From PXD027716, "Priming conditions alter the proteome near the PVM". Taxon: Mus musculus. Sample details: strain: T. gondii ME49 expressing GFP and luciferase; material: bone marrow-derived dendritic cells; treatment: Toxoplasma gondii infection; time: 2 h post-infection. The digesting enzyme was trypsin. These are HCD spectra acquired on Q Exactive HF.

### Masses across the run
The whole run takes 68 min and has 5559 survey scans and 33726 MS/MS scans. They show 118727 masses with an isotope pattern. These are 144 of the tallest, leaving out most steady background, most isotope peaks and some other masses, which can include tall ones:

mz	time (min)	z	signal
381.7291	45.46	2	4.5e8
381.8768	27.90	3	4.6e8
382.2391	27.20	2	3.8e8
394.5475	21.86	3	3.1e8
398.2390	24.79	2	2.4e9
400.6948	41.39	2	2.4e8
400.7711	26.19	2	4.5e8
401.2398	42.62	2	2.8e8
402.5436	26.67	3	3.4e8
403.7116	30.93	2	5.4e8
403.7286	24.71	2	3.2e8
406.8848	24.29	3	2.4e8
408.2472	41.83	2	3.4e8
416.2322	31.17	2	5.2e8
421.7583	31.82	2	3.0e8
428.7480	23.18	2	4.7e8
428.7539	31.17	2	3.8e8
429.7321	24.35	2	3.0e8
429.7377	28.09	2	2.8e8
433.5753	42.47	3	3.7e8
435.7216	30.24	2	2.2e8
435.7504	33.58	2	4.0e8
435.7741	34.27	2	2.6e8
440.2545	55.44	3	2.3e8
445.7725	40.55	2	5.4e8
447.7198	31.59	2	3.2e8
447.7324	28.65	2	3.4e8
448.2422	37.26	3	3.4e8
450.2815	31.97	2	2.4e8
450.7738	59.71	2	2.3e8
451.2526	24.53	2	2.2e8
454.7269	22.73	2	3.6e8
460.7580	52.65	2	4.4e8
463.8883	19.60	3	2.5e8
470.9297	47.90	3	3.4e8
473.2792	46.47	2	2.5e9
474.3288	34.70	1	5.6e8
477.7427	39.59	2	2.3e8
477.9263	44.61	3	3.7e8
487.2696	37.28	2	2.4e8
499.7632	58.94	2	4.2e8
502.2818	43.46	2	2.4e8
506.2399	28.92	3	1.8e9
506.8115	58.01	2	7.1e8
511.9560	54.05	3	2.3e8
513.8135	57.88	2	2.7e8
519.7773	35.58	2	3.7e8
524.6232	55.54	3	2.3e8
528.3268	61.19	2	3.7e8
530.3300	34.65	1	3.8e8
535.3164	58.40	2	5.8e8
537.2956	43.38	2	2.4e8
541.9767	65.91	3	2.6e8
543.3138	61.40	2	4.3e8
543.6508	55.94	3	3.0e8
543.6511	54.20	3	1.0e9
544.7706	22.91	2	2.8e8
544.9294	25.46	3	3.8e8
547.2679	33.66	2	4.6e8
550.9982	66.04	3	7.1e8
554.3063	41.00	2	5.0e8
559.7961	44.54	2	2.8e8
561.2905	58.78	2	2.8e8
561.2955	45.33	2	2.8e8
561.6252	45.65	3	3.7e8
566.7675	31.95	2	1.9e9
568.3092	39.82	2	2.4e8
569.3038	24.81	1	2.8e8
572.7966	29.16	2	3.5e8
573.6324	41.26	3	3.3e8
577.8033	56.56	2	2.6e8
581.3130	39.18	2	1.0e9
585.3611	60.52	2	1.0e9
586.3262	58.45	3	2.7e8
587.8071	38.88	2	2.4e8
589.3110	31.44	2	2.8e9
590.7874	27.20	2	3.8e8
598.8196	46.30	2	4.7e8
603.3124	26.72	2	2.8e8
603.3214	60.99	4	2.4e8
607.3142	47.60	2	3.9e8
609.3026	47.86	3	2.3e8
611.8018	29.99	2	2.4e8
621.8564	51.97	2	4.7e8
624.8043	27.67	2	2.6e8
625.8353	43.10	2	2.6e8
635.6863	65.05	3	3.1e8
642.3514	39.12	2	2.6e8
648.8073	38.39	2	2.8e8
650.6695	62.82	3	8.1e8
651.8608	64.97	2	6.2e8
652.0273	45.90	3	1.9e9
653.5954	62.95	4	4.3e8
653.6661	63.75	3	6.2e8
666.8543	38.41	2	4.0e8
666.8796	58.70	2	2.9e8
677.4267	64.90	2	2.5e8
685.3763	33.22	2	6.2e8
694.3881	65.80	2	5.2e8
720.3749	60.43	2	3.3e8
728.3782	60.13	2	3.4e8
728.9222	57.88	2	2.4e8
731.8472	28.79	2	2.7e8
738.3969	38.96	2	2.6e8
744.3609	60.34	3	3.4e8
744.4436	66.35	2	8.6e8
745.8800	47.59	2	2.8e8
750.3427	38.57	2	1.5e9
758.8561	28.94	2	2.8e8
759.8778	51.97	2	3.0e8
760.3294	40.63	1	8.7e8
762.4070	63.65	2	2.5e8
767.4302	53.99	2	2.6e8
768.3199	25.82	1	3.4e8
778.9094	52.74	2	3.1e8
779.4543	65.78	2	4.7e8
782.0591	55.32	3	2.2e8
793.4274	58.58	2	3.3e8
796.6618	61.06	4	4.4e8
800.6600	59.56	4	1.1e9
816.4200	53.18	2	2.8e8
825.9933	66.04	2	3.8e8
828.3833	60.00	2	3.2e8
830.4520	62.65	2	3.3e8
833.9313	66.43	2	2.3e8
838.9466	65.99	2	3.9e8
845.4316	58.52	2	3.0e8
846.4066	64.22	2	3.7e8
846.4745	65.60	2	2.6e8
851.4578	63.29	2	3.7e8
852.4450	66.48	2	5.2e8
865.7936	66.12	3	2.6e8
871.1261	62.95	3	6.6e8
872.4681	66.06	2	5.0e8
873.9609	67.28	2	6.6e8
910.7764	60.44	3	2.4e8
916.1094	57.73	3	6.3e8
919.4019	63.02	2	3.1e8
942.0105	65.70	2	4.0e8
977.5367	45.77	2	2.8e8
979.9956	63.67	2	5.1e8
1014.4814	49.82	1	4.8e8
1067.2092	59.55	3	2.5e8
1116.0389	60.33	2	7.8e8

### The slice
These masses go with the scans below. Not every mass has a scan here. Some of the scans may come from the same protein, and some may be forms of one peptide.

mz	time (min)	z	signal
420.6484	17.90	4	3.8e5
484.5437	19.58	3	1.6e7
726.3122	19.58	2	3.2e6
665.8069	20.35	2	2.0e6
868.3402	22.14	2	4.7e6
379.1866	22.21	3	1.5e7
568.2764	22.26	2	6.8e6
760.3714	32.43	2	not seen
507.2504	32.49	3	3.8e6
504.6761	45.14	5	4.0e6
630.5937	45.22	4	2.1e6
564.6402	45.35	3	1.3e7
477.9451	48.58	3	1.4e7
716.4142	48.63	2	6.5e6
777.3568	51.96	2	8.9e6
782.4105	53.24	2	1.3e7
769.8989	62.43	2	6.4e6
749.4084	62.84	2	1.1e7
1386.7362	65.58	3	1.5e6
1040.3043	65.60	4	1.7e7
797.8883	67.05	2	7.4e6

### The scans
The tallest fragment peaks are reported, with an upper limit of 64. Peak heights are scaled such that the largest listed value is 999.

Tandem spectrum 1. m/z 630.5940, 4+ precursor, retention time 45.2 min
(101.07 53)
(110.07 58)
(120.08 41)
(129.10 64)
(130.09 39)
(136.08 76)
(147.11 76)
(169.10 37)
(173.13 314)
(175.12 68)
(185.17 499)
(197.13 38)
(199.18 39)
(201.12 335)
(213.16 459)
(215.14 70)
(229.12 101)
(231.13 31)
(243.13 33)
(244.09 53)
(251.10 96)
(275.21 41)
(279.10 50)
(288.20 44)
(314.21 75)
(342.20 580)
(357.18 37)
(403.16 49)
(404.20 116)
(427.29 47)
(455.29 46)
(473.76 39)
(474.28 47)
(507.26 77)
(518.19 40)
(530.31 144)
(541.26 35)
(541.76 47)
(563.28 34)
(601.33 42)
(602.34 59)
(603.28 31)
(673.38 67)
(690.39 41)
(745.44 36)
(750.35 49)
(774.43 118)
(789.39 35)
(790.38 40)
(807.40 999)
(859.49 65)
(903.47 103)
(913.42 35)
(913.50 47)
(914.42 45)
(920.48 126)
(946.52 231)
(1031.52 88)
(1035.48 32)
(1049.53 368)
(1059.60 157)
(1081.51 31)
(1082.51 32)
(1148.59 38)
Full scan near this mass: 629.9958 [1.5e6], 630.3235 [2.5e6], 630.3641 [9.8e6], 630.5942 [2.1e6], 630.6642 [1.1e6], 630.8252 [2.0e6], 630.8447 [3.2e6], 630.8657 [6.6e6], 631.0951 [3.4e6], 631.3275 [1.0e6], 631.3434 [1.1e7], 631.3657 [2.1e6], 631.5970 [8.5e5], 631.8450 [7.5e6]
Labelled peaks: 147.11 -> y1, 601.33 -> y7, 279.10 -> b2, 129.10 -> y1-H2O, 130.09 -> y1-NH3, 251.10 -> a2, 110.07 -> H immonium, 136.08 -> Y immonium
Shortlist:
* DYLATHVHSHPLLLALHGPSGVGK, tentative, 60%
* something unlisted, tentative, 40%
Protein: Torsin-4A (Tor4a, Q8BH02), if the peptide is right
Further peaks fit a co-eluting peptide: LDQETAQWLR (2+, m/z 630.32): 175.12 -> y1, 229.12 -> b2, 288.20 -> y2, 357.18 -> b3, 474.28 -> y3, 602.34 -> y4, 673.38 -> y5, 774.43 -> y6, 903.47 -> y7

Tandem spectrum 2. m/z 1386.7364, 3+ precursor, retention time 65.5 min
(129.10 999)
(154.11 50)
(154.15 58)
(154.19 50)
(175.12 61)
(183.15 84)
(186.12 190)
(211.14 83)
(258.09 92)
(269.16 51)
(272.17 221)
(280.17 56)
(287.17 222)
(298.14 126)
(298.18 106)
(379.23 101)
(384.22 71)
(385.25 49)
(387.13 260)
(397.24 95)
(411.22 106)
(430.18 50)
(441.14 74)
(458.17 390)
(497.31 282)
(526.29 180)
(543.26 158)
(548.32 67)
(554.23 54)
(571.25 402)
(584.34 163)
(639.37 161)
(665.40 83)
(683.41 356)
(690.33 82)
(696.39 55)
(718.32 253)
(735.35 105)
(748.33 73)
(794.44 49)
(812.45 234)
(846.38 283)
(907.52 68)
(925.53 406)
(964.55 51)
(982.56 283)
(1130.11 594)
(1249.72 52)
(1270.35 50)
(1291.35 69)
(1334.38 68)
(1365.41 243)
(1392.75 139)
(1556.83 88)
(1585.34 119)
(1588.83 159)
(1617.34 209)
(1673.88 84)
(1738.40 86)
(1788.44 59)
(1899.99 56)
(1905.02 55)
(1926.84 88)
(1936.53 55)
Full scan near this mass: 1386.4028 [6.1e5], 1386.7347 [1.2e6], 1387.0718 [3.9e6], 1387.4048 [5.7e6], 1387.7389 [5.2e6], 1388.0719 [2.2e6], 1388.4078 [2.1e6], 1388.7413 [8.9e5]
Labelled peaks: 175.12 -> y1, 272.17 -> y2, 385.25 -> y3, 548.32 -> y4, 1392.75 -> y12, 1130.11 -> y20 2+, 1588.83 -> y29 2+, 1617.34 -> y30 2+, 1673.88 -> y31 2+, 1738.40 -> y32 2+, 1936.53 -> y36 2+, 1291.35 -> y36 3+, 287.17 -> b3, 384.22 -> b4, 497.31 -> b5, 584.34 -> b6, 683.41 -> b7, 812.45 -> b8, 925.53 -> b9, 982.56 -> b10, 1249.72 -> b13, 1899.99 -> b19, 1556.83 -> y29-CH4SO 2+, 1585.34 -> y30-CH4SO 2+, 269.16 -> b3-H2O, 665.40 -> b7-H2O, 794.44 -> b8-H2O, 907.52 -> b9-H2O, 964.55 -> b10-H2O, 183.15 -> int. PL-CO, 186.12 -> int. GK, 211.14 -> int. PL, 280.17 -> int. PLS-H2O, 298.18 -> int. PLS, 397.24 -> int. PLSV, 526.29 -> int. PLSVE, 543.26 -> int. PGIM(+15.99)GA, 639.37 -> int. PLSVEL
Shortlist:
* TGKPLSVELGPGIM(+15.99)GAIFDGIQRPLSDISSQTQSIYIPR, good, 90%
Protein: V-type proton ATPase catalytic subunit A (Atp6v1a, P50516)

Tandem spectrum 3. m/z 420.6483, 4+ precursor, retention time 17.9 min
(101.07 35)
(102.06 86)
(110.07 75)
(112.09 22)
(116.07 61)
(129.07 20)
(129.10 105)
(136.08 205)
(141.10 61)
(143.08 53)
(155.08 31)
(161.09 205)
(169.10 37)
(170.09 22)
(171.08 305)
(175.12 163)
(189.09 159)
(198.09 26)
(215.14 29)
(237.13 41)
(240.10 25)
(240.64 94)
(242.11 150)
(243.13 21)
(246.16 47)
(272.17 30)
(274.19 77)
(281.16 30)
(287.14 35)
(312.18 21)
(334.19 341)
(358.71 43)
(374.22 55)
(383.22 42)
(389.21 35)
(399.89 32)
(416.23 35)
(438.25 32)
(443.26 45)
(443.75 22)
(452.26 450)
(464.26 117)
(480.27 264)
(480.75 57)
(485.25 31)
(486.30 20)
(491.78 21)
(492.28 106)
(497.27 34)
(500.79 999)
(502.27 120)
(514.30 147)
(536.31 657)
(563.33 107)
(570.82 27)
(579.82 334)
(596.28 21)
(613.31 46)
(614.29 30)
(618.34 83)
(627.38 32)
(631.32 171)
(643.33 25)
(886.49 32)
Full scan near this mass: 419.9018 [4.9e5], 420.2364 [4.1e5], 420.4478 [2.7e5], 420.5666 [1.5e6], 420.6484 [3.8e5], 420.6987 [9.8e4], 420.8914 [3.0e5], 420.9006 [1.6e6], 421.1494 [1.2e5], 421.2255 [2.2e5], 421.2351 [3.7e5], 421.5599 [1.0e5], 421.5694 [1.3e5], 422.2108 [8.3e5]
Labelled peaks: 112.09 -> R-NH3 immonium
Shortlist:
* TTC(+57.02)C(+57.02)RPSC(+57.02)SSGSC(+57.02)C(+57.02), tentative, 60%
* something unlisted, tentative, 40%
Protein: Keratin associated protein 4-9 (Krtap4-9, B1AQA9) (or a close relative), a common contaminant, if the peptide is right
Further peaks fit a co-eluting peptide: KVSQALEQQAR (3+, m/z 419.90): 175.12 -> y1, 246.16 -> y2, 374.22 -> y3, 443.26 -> b4, 502.27 -> y4, 514.30 -> b5, 627.38 -> b6, 631.32 -> y5

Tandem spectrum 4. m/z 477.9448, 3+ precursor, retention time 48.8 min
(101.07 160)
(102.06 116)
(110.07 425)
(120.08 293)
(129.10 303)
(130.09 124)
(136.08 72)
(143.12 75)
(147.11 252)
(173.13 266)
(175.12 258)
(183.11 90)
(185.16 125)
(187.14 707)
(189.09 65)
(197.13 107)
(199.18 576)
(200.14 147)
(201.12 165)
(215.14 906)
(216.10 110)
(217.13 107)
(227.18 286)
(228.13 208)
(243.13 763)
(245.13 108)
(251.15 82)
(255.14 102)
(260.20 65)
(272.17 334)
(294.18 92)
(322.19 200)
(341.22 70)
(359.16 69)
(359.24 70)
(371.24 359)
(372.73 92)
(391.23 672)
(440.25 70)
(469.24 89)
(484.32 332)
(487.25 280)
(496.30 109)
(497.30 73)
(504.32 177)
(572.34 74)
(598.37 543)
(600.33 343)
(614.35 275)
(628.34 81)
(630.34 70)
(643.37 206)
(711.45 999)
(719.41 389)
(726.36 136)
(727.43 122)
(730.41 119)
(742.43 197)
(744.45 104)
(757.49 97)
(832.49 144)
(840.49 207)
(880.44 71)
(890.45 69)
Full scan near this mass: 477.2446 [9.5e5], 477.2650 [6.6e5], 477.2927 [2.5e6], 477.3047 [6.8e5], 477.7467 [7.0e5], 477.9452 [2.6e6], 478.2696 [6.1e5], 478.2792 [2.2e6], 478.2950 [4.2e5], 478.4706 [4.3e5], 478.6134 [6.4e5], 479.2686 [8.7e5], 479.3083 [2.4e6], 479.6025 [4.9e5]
Labelled peaks: 147.11 -> y1, 294.18 -> y2, 391.23 -> y3, 504.32 -> y4, 719.41 -> y6, 832.49 -> y7, 487.25 -> b4, 600.33 -> b5, 129.10 -> y1-H2O, 130.09 -> y1-NH3, 469.24 -> b4-H2O, 572.34 -> a5, 359.16 -> int. TQE, 101.07 -> Q immonium, 102.06 -> E immonium, 120.08 -> F immonium
Shortlist:
* KTQEILSQLPFK, firm, 99%
Protein: Glutaredoxin-1 (Glrx, Q9QUH0)
Further peaks fit a co-eluting peptide: TLLISTLHRPM(+15.99)DLHVFHALR (5+, m/z 478.07): 175.12 -> y1, 215.14 -> b2, 359.24 -> y3, 496.30 -> y4, 643.37 -> y5, 742.43 -> y6

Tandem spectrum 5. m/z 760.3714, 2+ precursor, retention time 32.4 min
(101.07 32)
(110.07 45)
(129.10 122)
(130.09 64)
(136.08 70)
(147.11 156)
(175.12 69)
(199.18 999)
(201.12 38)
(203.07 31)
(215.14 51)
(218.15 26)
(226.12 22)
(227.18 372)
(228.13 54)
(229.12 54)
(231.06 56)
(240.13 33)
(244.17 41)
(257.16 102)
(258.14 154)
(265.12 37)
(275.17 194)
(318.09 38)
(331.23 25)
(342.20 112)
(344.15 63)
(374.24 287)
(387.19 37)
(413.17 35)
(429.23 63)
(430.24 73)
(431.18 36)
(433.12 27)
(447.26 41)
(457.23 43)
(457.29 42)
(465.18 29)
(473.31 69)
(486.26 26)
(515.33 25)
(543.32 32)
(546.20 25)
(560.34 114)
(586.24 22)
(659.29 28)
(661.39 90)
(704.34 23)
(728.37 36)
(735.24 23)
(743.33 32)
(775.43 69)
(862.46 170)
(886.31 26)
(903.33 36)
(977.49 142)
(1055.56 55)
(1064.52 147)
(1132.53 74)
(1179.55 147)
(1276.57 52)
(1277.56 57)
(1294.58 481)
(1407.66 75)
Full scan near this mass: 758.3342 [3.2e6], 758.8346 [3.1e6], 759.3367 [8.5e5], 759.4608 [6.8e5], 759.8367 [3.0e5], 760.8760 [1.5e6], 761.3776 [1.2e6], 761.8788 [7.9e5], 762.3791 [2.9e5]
Labelled peaks: 175.12 -> y1, 457.29 -> y4, 1055.56 -> y10, 465.18 -> b4, 728.37 -> precursor-CH4SO 2+, 136.08 -> Y immonium
Shortlist:
* YPGM(+15.99)PAFAPDKPGR, tentative, 50%
* something unlisted, tentative, 50%
Protein: Serum paraoxonase/lactonase 3 (Pon3, Q62087), if the peptide is right

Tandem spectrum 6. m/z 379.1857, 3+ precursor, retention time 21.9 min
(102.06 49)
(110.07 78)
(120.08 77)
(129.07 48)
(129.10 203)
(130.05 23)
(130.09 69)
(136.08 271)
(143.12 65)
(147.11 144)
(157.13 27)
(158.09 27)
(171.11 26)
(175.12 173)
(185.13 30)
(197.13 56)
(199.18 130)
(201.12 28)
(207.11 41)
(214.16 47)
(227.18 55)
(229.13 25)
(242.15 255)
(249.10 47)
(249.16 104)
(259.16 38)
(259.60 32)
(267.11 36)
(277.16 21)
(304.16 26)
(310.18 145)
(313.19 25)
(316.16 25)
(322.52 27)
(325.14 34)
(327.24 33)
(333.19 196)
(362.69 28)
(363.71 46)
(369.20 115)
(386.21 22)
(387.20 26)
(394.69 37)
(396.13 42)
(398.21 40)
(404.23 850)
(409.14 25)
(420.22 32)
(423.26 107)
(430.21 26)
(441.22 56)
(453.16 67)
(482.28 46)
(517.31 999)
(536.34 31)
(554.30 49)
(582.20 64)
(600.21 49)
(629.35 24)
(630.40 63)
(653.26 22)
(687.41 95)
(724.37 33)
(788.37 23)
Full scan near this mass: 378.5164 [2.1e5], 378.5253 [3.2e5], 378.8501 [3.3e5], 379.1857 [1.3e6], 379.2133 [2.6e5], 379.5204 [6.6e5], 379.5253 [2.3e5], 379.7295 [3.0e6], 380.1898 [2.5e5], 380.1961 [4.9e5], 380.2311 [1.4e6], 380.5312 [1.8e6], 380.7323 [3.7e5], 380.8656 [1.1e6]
Labelled peaks: 147.11 -> y1, 310.18 -> y2, 423.26 -> y3, 536.34 -> y4, 267.11 -> b2, 600.21 -> b5, 129.10 -> y1-H2O, 130.09 -> y1-NH3, 249.10 -> b2-H2O, 396.13 -> b3-H2O, 453.16 -> b4-H2O, 582.20 -> b5-H2O, 102.06 -> a1, 110.07 -> H immonium, 136.08 -> Y immonium
Shortlist:
* EHM(+15.99)GEILYK, firm, 99%
Protein: V-type proton ATPase catalytic subunit A (Atp6v1a, P50516)

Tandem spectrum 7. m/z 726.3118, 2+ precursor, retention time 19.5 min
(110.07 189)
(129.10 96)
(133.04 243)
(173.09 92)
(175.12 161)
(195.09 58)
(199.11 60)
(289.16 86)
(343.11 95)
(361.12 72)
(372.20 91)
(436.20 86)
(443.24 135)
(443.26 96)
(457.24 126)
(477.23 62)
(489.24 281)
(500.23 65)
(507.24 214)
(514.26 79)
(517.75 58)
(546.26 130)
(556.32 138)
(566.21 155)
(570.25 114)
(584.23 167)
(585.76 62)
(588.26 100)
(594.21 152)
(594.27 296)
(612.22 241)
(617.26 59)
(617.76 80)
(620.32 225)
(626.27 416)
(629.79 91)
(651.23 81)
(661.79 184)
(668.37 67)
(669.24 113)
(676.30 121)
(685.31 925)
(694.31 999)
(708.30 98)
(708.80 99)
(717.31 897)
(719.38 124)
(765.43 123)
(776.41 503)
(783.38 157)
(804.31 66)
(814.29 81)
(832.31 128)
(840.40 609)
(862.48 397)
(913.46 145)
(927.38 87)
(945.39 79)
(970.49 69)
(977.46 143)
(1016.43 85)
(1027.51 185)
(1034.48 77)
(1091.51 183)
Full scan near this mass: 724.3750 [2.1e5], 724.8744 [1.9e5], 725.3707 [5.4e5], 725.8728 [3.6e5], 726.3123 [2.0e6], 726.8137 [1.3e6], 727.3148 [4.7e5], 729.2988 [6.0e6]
Labelled peaks: 175.12 -> y1, 289.16 -> y2, 436.20 -> y3, 507.24 -> y4, 620.32 -> y5, 783.38 -> y6, 840.40 -> y7, 977.46 -> y8, 489.24 -> y8 2+, 1034.48 -> y9, 517.75 -> y9 2+, 1091.51 -> y10, 546.26 -> y10 2+, 626.27 -> y11 2+, 661.79 -> y12 2+, 361.12 -> b3, 612.22 -> b6, 669.24 -> b7, 832.31 -> b8, 945.39 -> b9, 1016.43 -> b10, 372.20 -> y3-CH4SO, 443.24 -> y4-CH4SO, 556.32 -> y5-CH4SO, 719.38 -> y6-CH4SO, 776.41 -> y7-CH4SO, 913.46 -> y8-CH4SO, 457.24 -> y8-CH4SO 2+, 970.49 -> y9-CH4SO, 1027.51 -> y10-CH4SO, 514.26 -> y10-CH4SO 2+, 594.27 -> y11-CH4SO 2+, 617.76 -> y11-NH3 2+, 629.79 -> y12-CH4SO 2+, 343.11 -> b3-H2O, 594.21 -> b6-H2O, 651.23 -> b7-H2O, 814.29 -> b8-H2O, 927.38 -> b9-H2O, 173.09 -> a2, 584.23 -> a6, 804.31 -> a8, 694.31 -> precursor-CH4SO 2+, 717.31 -> precursor-H2O 2+, 195.09 -> int. GH, 110.07 -> H immonium, 133.04 -> C(cam) immonium
Shortlist:
* EAC(+57.02)GGHGYLAM(+15.99)NR, firm, 99%
Protein: Peroxisomal acyl-coenzyme A oxidase 3 (Acox3, Q9EPL9)

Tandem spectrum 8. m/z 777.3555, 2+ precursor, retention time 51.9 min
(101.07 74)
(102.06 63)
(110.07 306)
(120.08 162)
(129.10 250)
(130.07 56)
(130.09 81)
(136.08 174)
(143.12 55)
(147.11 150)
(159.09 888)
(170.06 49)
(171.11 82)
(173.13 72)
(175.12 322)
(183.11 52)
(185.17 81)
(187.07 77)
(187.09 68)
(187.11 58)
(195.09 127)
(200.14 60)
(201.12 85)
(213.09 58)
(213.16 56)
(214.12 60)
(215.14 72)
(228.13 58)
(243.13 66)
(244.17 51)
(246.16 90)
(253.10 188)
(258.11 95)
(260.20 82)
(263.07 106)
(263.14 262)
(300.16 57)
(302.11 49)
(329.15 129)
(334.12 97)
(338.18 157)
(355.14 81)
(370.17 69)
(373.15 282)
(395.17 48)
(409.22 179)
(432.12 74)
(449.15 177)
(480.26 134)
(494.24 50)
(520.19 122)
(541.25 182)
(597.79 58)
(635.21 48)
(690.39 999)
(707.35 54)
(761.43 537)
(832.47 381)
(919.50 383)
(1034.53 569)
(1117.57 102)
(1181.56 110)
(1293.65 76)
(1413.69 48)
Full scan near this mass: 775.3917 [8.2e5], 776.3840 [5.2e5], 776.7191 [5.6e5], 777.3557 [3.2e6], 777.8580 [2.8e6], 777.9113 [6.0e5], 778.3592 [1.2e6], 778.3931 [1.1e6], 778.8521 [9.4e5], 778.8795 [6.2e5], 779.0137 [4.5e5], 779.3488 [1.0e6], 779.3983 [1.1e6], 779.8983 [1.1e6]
Labelled peaks: 175.12 -> y1, 338.18 -> y2, 409.22 -> y3, 480.26 -> y4, 690.39 -> y6, 761.43 -> y7, 832.47 -> y8, 919.50 -> y9, 1034.53 -> y10, 1181.56 -> y11, 187.07 -> b2, 373.15 -> b3, 520.19 -> b4, 635.21 -> b5, 1117.57 -> y11-CH4SO, 355.14 -> b3-H2O, 263.07 -> int. M(+15.99)D, 302.11 -> int. DW, 334.12 -> int. WM(+15.99), 449.15 -> int. DWM(+15.99), 136.08 -> Y immonium, 159.09 -> W immonium
Shortlist:
* ADWM(+15.99)DSAAPLAAYR, firm, 99%
Protein: Peroxisomal acyl-coenzyme A oxidase 3 (Acox3, Q9EPL9)

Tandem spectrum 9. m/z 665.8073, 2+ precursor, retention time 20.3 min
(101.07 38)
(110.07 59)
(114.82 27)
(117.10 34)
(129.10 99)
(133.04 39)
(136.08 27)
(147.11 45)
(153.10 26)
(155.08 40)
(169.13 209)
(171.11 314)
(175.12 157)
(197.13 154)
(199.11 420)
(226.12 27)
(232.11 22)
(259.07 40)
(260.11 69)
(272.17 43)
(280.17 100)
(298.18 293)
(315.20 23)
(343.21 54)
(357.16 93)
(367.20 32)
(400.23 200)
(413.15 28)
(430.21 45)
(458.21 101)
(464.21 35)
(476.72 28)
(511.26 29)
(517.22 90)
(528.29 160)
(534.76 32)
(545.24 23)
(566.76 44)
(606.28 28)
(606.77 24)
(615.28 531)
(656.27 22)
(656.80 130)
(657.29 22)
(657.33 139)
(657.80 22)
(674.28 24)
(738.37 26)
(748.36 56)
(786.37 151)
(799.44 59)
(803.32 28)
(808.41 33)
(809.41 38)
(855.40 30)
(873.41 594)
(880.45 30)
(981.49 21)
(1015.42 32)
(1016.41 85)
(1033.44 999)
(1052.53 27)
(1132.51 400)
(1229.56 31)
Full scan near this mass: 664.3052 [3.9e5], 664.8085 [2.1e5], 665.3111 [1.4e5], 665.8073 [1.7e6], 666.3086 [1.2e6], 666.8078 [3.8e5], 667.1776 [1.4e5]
Labelled peaks: 175.12 -> y1, 343.21 -> y3, 400.23 -> y4, 528.29 -> y5, 657.33 -> y6, 786.37 -> y7, 873.41 -> y8, 1033.44 -> y9, 517.22 -> y9 2+, 1132.51 -> y10, 566.76 -> y10 2+, 1229.56 -> y11, 615.28 -> y11 2+, 199.11 -> b2, 298.18 -> b3, 458.21 -> b4, 545.24 -> b5, 674.28 -> b6, 803.32 -> b7, 511.26 -> y5-NH3, 855.40 -> y8-H2O, 1015.42 -> y9-H2O, 1016.41 -> y9-NH3, 606.28 -> y11-H2O 2+, 606.77 -> y11-NH3 2+, 280.17 -> b3-H2O, 656.27 -> b6-H2O, 171.11 -> a2, 430.21 -> a4, 656.80 -> precursor-H2O 2+, 155.08 -> int. GP, 169.13 -> int. PV-CO, 197.13 -> int. PV, 226.12 -> int. GPA, 232.11 -> int. VC(+57.02)-CO, 260.11 -> int. VC(+57.02), 357.16 -> int. PVC(+57.02), 101.07 -> Q immonium, 133.04 -> C(cam) immonium
Shortlist:
* TPVC(+57.02)SEEQGPAR, firm, 99%
Protein: TBC1 domain family member 2B (Tbc1d2b, Q3U0J8)

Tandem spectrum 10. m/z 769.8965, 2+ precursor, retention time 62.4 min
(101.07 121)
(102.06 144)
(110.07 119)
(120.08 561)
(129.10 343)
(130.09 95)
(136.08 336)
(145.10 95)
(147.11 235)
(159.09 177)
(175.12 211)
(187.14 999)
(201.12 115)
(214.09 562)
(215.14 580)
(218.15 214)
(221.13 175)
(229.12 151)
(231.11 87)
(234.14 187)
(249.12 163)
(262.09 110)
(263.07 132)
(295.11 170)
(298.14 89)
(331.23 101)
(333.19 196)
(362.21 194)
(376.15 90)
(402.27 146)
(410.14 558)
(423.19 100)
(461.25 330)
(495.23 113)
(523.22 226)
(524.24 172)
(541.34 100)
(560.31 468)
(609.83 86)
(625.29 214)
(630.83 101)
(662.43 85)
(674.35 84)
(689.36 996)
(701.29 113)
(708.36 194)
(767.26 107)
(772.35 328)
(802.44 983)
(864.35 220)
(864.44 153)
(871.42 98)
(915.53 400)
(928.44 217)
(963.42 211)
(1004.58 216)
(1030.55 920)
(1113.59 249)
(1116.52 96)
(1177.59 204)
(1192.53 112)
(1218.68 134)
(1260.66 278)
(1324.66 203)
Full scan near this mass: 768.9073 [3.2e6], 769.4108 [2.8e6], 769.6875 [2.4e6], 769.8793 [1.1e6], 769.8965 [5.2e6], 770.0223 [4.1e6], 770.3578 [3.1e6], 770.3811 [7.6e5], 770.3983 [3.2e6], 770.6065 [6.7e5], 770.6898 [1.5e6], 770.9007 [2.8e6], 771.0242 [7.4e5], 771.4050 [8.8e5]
Labelled peaks: 175.12 -> y1, 333.19 -> y3, 461.25 -> y4, 560.31 -> y5, 689.36 -> y6, 802.44 -> y7, 915.53 -> y8, 1030.55 -> y9, 1177.59 -> y10, 1324.66 -> y11, 215.14 -> b2, 362.21 -> b3, 1113.59 -> y10-CH4SO, 1260.66 -> y11-CH4SO, 187.14 -> a2, 201.12 -> int. DL-CO, 229.12 -> int. DL, 263.07 -> int. M(+15.99)D, 295.11 -> int. FM(+15.99), 376.15 -> int. M(+15.99)DL, 410.14 -> int. FM(+15.99)D, 523.22 -> int. IFM(+15.99)D, 101.07 -> Q immonium, 102.06 -> E immonium, 120.08 -> F immonium
Shortlist:
* TIFM(+15.99)DLIEVQSAR, firm, 99%
Protein: Peroxisomal acyl-coenzyme A oxidase 3 (Acox3, Q9EPL9)
Further peaks fit a co-eluting peptide: WGEAGAEYVVESTGVFTTM(+15.99)EK (3+, m/z 769.69): 147.11 -> y1, 423.19 -> y3, 524.24 -> y4, 625.29 -> y5, 701.29 -> b7, 772.35 -> y6, 864.35 -> b8, 871.42 -> y7, 928.44 -> y8, 963.42 -> b9, 1116.52 -> y10

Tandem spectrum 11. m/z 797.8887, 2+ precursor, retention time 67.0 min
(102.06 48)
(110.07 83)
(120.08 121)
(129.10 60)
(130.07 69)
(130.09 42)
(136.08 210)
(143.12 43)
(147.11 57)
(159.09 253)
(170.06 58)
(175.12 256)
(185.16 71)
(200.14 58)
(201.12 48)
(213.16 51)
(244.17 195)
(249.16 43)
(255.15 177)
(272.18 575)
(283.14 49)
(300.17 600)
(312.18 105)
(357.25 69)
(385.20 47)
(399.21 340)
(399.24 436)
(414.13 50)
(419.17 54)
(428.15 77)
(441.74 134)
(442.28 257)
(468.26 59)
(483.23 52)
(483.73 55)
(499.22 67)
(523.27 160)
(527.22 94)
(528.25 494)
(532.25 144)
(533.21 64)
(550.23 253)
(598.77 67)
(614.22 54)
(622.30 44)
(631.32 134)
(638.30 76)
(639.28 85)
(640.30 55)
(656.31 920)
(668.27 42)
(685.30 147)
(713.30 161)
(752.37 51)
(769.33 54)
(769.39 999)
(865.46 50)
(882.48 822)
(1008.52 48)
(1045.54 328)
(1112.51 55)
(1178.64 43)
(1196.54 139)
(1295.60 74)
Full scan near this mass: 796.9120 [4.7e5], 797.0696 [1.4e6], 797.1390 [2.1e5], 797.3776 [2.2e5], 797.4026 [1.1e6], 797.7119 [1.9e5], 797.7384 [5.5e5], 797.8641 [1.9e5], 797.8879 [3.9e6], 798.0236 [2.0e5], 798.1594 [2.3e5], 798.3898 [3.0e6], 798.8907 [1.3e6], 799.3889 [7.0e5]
Labelled peaks: 175.12 -> y1, 312.18 -> y2, 399.21 -> y3, 528.25 -> y4, 656.31 -> y5, 769.39 -> y6, 385.20 -> y6 2+, 882.48 -> y7, 441.74 -> y7 2+, 1045.54 -> y8, 523.27 -> y8 2+, 1196.54 -> y9, 598.77 -> y9 2+, 1295.60 -> y10, 300.17 -> b2, 399.24 -> b3, 550.23 -> b4, 713.30 -> b5, 638.30 -> y5-H2O, 639.28 -> y5-NH3, 752.37 -> y6-NH3, 865.46 -> y7-NH3, 272.18 -> a2, 685.30 -> a5, 185.16 -> int. LV-CO, 213.16 -> int. LV, 414.13 -> int. VC(+47.98)Y, 428.15 -> int. C(+47.98)YL, 527.22 -> int. LVC(+47.98)Y, 102.06 -> E immonium, 110.07 -> H immonium, 136.08 -> Y immonium, 159.09 -> W immonium
Shortlist:
* WLVC(+47.98)YLLQESHR, good, 90%
Protein: Peroxisomal acyl-coenzyme A oxidase 3 (Acox3, Q9EPL9)

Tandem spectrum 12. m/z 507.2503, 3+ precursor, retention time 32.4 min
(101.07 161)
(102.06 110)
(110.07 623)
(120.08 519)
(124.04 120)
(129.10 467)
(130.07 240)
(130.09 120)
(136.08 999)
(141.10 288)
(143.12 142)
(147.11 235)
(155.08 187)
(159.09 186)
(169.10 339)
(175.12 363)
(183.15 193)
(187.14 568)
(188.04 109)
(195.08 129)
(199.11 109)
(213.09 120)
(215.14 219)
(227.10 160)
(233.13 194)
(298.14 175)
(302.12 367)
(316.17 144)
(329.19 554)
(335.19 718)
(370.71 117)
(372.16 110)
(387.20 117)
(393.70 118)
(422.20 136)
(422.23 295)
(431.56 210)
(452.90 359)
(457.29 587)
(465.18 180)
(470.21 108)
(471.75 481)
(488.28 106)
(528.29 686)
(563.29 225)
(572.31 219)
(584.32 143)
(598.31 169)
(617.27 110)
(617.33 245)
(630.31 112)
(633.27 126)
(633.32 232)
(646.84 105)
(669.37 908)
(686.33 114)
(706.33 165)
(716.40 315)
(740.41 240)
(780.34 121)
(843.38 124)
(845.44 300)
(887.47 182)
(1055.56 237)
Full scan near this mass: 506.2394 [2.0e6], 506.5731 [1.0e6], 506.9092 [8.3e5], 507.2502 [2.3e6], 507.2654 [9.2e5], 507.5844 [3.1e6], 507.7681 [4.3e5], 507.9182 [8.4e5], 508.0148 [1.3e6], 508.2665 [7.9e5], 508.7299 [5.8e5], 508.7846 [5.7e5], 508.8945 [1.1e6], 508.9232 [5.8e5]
Labelled peaks: 175.12 -> y1, 329.19 -> y3, 457.29 -> y4, 572.31 -> y5, 669.37 -> y6, 335.19 -> y6 2+, 740.41 -> y7, 370.71 -> y7 2+, 887.47 -> y8, 1055.56 -> y10, 528.29 -> y10 2+, 630.31 -> y12 2+, 452.90 -> y13 3+, 465.18 -> b4, 633.27 -> b6, 780.34 -> b7, 598.31 -> y12-CH4SO 2+, 233.13 -> a2, 141.10 -> int. PA-CO, 155.08 -> int. PG, 169.10 -> int. PA, 213.09 -> int. PD, 302.12 -> int. PGM(+15.99), 316.17 -> int. PAF, 387.20 -> int. PAFA, 470.21 -> int. PGM(+15.99)PA, 617.27 -> int. PGM(+15.99)PAF, 120.08 -> F immonium, 136.08 -> Y immonium
Shortlist:
* YPGM(+15.99)PAFAPDKPGR, firm, 99%
Protein: Serum paraoxonase/lactonase 3 (Pon3, Q62087)

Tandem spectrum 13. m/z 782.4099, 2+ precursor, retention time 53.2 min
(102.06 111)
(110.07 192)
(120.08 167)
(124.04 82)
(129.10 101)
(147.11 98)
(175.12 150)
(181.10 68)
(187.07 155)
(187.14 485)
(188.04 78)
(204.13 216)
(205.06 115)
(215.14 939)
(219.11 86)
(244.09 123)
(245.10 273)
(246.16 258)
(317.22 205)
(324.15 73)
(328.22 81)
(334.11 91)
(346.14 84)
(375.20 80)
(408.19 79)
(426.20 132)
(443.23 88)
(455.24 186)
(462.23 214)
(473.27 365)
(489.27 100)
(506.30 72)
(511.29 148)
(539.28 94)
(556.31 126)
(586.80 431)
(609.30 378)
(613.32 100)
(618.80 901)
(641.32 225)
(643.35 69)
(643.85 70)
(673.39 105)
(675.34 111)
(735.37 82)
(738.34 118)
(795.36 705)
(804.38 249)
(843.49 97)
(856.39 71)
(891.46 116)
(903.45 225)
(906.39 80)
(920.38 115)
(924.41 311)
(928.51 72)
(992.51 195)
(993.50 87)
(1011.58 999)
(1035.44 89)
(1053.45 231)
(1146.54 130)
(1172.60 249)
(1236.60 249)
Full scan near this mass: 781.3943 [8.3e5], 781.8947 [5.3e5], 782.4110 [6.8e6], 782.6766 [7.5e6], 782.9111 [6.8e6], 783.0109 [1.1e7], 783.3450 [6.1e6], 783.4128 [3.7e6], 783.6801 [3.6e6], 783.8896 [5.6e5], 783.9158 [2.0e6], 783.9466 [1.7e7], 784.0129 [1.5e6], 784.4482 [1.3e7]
Labelled peaks: 147.11 -> y1, 204.13 -> y2, 317.22 -> y3, 489.27 -> y5, 735.37 -> y7, 891.46 -> y9, 992.51 -> y10, 1236.60 -> y12, 618.80 -> y12 2+, 675.34 -> y13 2+, 215.14 -> b2, 328.22 -> b3, 129.10 -> y1-H2O, 928.51 -> y10-CH4SO, 1172.60 -> y12-CH4SO, 586.80 -> y12-CH4SO 2+, 643.35 -> y13-CH4SO 2+, 187.14 -> a2, 346.14 -> int. PM(+15.99)T, 643.85 -> y13-CH4SO 2+ isotope
Shortlist:
* TLLPM(+15.99)TGVM(+15.99)VGDIGK, firm, 99%
Protein: Peroxisomal acyl-coenzyme A oxidase 3 (Acox3, Q9EPL9)
Further peaks fit a co-eluting peptide: AFVHWYVGEGM(+15.99)EEGEFSEAR (3+, m/z 782.68): 175.12 -> y1, 219.11 -> b2, 246.16 -> y2, 375.20 -> y3, 455.24 -> b4, 462.23 -> y4, 609.30 -> y5, 641.32 -> b5, 738.34 -> y6, 795.36 -> y7, 804.38 -> b6, 903.45 -> b7, 924.41 -> y8, 1053.45 -> y9, 1146.54 -> b10

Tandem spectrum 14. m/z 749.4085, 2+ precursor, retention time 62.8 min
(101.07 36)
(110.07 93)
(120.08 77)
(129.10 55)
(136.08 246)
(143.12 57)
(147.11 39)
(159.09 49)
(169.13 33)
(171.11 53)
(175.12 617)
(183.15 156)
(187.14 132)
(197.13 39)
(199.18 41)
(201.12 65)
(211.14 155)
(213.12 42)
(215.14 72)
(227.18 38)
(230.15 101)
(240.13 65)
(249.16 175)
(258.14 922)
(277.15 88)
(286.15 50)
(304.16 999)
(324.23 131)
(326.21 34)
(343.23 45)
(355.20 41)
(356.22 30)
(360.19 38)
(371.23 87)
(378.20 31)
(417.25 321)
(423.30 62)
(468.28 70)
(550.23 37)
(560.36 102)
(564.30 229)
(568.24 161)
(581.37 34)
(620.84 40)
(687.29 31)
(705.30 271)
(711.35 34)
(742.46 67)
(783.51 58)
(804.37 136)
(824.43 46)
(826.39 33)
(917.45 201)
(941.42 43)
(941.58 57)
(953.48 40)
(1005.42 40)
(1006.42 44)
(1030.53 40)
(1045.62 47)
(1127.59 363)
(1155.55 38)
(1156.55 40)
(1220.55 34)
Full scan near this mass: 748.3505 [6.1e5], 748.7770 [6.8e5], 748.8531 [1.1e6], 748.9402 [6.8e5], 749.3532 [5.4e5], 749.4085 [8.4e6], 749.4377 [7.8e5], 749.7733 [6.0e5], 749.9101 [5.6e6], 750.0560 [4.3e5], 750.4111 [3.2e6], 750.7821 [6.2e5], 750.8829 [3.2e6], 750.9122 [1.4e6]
Labelled peaks: 175.12 -> y1, 304.16 -> y2, 417.25 -> y3, 568.24 -> y4, 705.30 -> y5, 804.37 -> y6, 917.45 -> y7, 1030.53 -> y8, 1127.59 -> y9, 564.30 -> y9 2+, 620.84 -> y10 2+, 258.14 -> b3, 371.23 -> b4, 468.28 -> b5, 581.37 -> b6, 286.15 -> y2-H2O, 550.23 -> y4-H2O, 687.29 -> y5-H2O, 240.13 -> b3-H2O, 230.15 -> a3, 343.23 -> a4, 143.12 -> int. GI-CO, 171.11 -> int. GI, 183.15 -> int. LP-CO, 199.18 -> int. IL-CO, 211.14 -> int. LP, 227.18 -> int. IL, 324.23 -> int. ILP, 423.30 -> int. PILV, 560.36 -> int. PILVH, 711.35 -> int. PILVHC(+47.98), 110.07 -> H immonium
Shortlist:
* SGILPILVHC(+47.98)LER, good, 90%
Protein: Importin subunit alpha-3 (Kpna4, O35343)

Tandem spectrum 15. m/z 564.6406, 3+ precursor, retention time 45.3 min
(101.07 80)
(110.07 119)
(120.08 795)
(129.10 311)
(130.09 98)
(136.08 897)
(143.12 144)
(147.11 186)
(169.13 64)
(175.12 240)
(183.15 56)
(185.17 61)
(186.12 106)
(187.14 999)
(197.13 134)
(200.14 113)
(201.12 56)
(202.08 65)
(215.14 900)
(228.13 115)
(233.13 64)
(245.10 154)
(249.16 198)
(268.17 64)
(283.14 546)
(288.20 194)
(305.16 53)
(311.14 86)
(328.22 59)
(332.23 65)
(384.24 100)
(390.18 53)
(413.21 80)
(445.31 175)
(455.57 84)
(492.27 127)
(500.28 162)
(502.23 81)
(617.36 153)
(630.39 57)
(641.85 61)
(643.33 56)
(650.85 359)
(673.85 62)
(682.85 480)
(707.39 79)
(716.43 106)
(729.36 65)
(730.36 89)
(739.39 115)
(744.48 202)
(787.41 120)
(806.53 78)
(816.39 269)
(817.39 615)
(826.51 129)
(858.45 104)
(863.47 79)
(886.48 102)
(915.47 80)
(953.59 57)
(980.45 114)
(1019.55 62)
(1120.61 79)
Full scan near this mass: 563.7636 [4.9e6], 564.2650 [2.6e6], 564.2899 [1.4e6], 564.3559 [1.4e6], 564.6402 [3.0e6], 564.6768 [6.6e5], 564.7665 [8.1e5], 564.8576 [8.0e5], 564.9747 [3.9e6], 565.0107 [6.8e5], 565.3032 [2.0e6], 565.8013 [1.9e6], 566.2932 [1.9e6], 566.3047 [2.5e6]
Compared with scan 13, this peptide measures about 128.09 Da heavier. The peaks in common include scan 13's b2, b3 and y1. Moved by the same mass: scan 13's y2 to 332.23 (y3 here), y3 to 445.31 (y4 here), y5 to 617.36 (y6 here), y7 to 863.47 (y8 here), y9 to 1019.55 (y10 here).
Labelled peaks: 147.11 -> y1, 332.23 -> y3, 445.31 -> y4, 617.36 -> y6, 716.43 -> y7, 863.47 -> y8, 1019.55 -> y10, 1120.61 -> y11, 682.85 -> y13 2+, 455.57 -> y13 3+, 739.39 -> y14 2+, 215.14 -> b2, 328.22 -> b3, 129.10 -> y1-H2O, 130.09 -> y1-NH3, 650.85 -> y13-CH4SO 2+, 673.85 -> y13-H2O 2+, 707.39 -> y14-CH4SO 2+, 197.13 -> b2-H2O, 187.14 -> a2, 502.23 -> int. PM(+15.99)TGV
Shortlist:
* TLLPM(+15.99)TGVM(+15.99)VGDIGKK, firm, 99%
Protein: Peroxisomal acyl-coenzyme A oxidase 3 (Acox3, Q9EPL9)

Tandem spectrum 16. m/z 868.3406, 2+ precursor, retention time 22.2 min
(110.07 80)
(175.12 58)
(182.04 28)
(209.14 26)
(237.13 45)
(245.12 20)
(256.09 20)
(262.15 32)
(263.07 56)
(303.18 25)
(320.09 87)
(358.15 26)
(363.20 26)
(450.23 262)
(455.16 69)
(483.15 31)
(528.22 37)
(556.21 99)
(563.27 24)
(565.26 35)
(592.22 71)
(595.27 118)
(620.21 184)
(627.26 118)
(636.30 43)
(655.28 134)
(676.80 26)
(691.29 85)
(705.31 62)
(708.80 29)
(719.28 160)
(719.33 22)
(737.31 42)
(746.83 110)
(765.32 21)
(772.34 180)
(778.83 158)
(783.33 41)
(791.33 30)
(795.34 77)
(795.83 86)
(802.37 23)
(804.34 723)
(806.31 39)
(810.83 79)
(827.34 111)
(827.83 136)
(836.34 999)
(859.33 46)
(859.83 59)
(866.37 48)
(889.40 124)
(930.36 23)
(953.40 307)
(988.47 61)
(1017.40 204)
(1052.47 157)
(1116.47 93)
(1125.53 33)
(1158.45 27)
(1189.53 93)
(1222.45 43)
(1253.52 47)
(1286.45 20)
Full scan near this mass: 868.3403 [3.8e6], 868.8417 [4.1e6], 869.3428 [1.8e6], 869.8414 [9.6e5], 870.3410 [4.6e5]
Labelled peaks: 175.12 -> y1, 262.15 -> y2, 363.20 -> y3, 450.23 -> y4, 565.26 -> y5, 636.30 -> y6, 930.36 -> y8, 1017.40 -> y9, 1116.47 -> y10, 1253.52 -> y11, 627.26 -> y11 2+, 708.80 -> y12 2+, 737.31 -> y13 2+, 810.83 -> y14 2+, 263.07 -> b2, 320.09 -> b3, 483.15 -> b4, 620.21 -> b5, 719.28 -> b6, 806.31 -> b7, 1286.45 -> b11, 245.12 -> y2-NH3, 778.83 -> y14-CH4SO 2+, 256.09 -> b3-CH4SO, 556.21 -> b5-CH4SO, 655.28 -> b6-CH4SO, 1222.45 -> b11-CH4SO, 455.16 -> a4, 592.22 -> a5, 691.29 -> a6, 836.34 -> precursor-CH4SO 2+, 859.33 -> precursor-H2O 2+, 859.83 -> precursor-NH3 2+, 358.15 -> int. GYH, 110.07 -> H immonium
Shortlist:
* DM(+15.99)GYHVSM(+31.99)MADSTSR, tentative, 50%
* DM(+15.99)GYHVSMM(+31.99)ADSTSR, tentative, 40%
Protein: V-type proton ATPase catalytic subunit A (Atp6v1a, P50516)

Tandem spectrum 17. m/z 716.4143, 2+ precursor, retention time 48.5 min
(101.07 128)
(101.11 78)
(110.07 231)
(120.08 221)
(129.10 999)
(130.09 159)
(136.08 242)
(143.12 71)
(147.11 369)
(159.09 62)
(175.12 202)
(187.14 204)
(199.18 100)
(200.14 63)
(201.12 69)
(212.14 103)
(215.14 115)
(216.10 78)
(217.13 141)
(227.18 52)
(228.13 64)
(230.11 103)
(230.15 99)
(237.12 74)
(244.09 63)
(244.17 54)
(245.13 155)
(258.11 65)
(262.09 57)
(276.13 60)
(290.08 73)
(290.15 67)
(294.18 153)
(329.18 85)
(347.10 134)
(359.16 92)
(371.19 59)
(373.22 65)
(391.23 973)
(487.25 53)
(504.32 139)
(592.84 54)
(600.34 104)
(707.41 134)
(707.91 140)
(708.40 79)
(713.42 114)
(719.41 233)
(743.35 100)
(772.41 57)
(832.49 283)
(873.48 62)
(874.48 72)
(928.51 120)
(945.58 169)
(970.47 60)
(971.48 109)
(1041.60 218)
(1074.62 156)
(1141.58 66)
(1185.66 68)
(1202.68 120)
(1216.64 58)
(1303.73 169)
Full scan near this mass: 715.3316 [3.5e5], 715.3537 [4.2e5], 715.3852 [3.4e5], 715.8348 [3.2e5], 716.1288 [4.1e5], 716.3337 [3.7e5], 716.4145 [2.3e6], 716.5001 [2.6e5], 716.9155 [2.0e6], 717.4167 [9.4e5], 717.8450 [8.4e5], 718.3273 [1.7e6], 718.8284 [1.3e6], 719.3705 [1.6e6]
Same neutral mass as scan 4, at another charge and at about the same time. Recurring here: scan 4's b4, b5, y1, y2, y3, y4, y6 and y7.
Labelled peaks: 147.11 -> y1, 294.18 -> y2, 391.23 -> y3, 504.32 -> y4, 719.41 -> y6, 832.49 -> y7, 945.58 -> y8, 1074.62 -> y9, 1202.68 -> y10, 1303.73 -> y11, 230.15 -> b2, 487.25 -> b4, 600.34 -> b5, 713.42 -> b6, 928.51 -> b8, 1041.60 -> b9, 129.10 -> y1-H2O, 130.09 -> y1-NH3, 373.22 -> y3-H2O, 1185.66 -> y10-NH3, 592.84 -> y10-H2O 2+, 212.14 -> b2-H2O, 101.11 -> a1, 707.41 -> precursor-H2O 2+, 707.91 -> precursor-NH3 2+, 199.18 -> int. IL-CO, 201.12 -> int. LS, 216.10 -> int. SQ, 217.13 -> int. PF-CO, 227.18 -> int. IL, 230.11 -> int. TQ, 245.13 -> int. PF, 258.11 -> int. QE, 329.18 -> int. LSQ, 359.16 -> int. TQE, 371.19 -> int. QEI, 101.07 -> Q immonium, 120.08 -> F immonium
Shortlist:
* KTQEILSQLPFK, firm, 99%
Protein: Glutaredoxin-1 (Glrx, Q9QUH0)

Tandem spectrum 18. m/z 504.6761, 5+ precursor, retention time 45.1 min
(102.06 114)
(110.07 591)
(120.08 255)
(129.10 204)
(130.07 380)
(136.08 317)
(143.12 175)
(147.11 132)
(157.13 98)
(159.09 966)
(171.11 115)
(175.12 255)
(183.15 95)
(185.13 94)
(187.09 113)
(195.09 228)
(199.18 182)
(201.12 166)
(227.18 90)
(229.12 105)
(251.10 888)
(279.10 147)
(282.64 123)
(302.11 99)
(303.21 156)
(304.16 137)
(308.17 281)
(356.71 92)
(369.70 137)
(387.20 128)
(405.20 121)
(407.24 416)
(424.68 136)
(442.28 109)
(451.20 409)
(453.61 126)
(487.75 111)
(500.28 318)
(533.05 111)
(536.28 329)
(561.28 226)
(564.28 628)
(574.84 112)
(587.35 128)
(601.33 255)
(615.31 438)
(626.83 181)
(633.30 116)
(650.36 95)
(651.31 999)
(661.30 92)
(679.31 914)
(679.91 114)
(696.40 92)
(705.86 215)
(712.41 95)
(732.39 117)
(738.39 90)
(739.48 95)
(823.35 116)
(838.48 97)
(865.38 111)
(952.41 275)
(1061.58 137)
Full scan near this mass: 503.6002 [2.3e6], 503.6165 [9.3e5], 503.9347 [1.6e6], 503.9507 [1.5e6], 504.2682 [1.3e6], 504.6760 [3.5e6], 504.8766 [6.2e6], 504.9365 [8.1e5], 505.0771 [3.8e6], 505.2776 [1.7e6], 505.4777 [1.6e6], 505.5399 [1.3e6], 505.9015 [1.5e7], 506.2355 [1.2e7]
Labelled peaks: 147.11 -> y1, 601.33 -> y7, 738.39 -> y8, 369.70 -> y8 2+, 308.17 -> y10 3+, 574.84 -> y12 2+, 679.91 -> y14 2+, 453.61 -> y14 3+, 279.10 -> b2, 129.10 -> y1-H2O, 251.10 -> a2, 110.07 -> H immonium, 136.08 -> Y immonium
Shortlist:
* DYLATHVHSHPLLLALHGPSGVGK, good, 90%
Protein: Torsin-4A (Tor4a, Q8BH02)

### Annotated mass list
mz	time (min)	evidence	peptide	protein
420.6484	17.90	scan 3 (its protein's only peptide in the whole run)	TTC(+57.02)C(+57.02)RPSC(+57.02)SSGSC(+57.02)C(+57.02) (uncertain)	Krtap4-9 (or a close relative), a contaminant, if the peptide is right (rests on one peptide)
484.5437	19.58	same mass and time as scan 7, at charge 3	EAC(+57.02)GGHGYLAM(+15.99)NR	Acox3
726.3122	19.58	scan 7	EAC(+57.02)GGHGYLAM(+15.99)NR	Acox3
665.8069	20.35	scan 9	TPVC(+57.02)SEEQGPAR	Tbc1d2b
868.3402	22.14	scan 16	DM(+15.99)GYHVSM(+31.99)MADSTSR (site uncertain)	Atp6v1a
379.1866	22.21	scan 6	EHM(+15.99)GEILYK	Atp6v1a
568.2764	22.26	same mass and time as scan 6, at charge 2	EHM(+15.99)GEILYK	Atp6v1a
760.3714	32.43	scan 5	YPGM(+15.99)PAFAPDKPGR (uncertain)	Pon3, if the peptide is right
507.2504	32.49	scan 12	YPGM(+15.99)PAFAPDKPGR	Pon3
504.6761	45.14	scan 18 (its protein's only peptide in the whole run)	DYLATHVHSHPLLLALHGPSGVGK	Tor4a (rests on one peptide)
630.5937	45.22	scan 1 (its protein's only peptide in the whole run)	DYLATHVHSHPLLLALHGPSGVGK (uncertain)	Tor4a, if the peptide is right (rests on one peptide)
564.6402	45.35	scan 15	TLLPM(+15.99)TGVM(+15.99)VGDIGKK	Acox3
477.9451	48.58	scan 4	KTQEILSQLPFK	Glrx
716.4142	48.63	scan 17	KTQEILSQLPFK	Glrx
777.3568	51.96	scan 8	ADWM(+15.99)DSAAPLAAYR	Acox3
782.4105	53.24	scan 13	TLLPM(+15.99)TGVM(+15.99)VGDIGK	Acox3
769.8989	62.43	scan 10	TIFM(+15.99)DLIEVQSAR	Acox3
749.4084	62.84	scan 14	SGILPILVHC(+47.98)LER	Kpna4
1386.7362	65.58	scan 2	TGKPLSVELGPGIM(+15.99)GAIFDGIQRPLSDISSQTQSIYIPR	Atp6v1a
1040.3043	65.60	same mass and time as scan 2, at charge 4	TGKPLSVELGPGIM(+15.99)GAIFDGIQRPLSDISSQTQSIYIPR	Atp6v1a
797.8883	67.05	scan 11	WLVC(+47.98)YLLQESHR	Acox3

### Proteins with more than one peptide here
- Scans 2, 6 and 16: 3 peptides of V-type proton ATPase catalytic subunit A (Atp6v1a, P50516). These scans cover residues 82-120, 339-353 and 572-580 of its 617 residues.
- Scans 7, 8, 10, 11, 13 and 15: 6 peptides of Peroxisomal acyl-coenzyme A oxidase 3 (Acox3, Q9EPL9). These scans cover residues 235-250, 372-384, 424-436 and 506-531 of its 700 residues.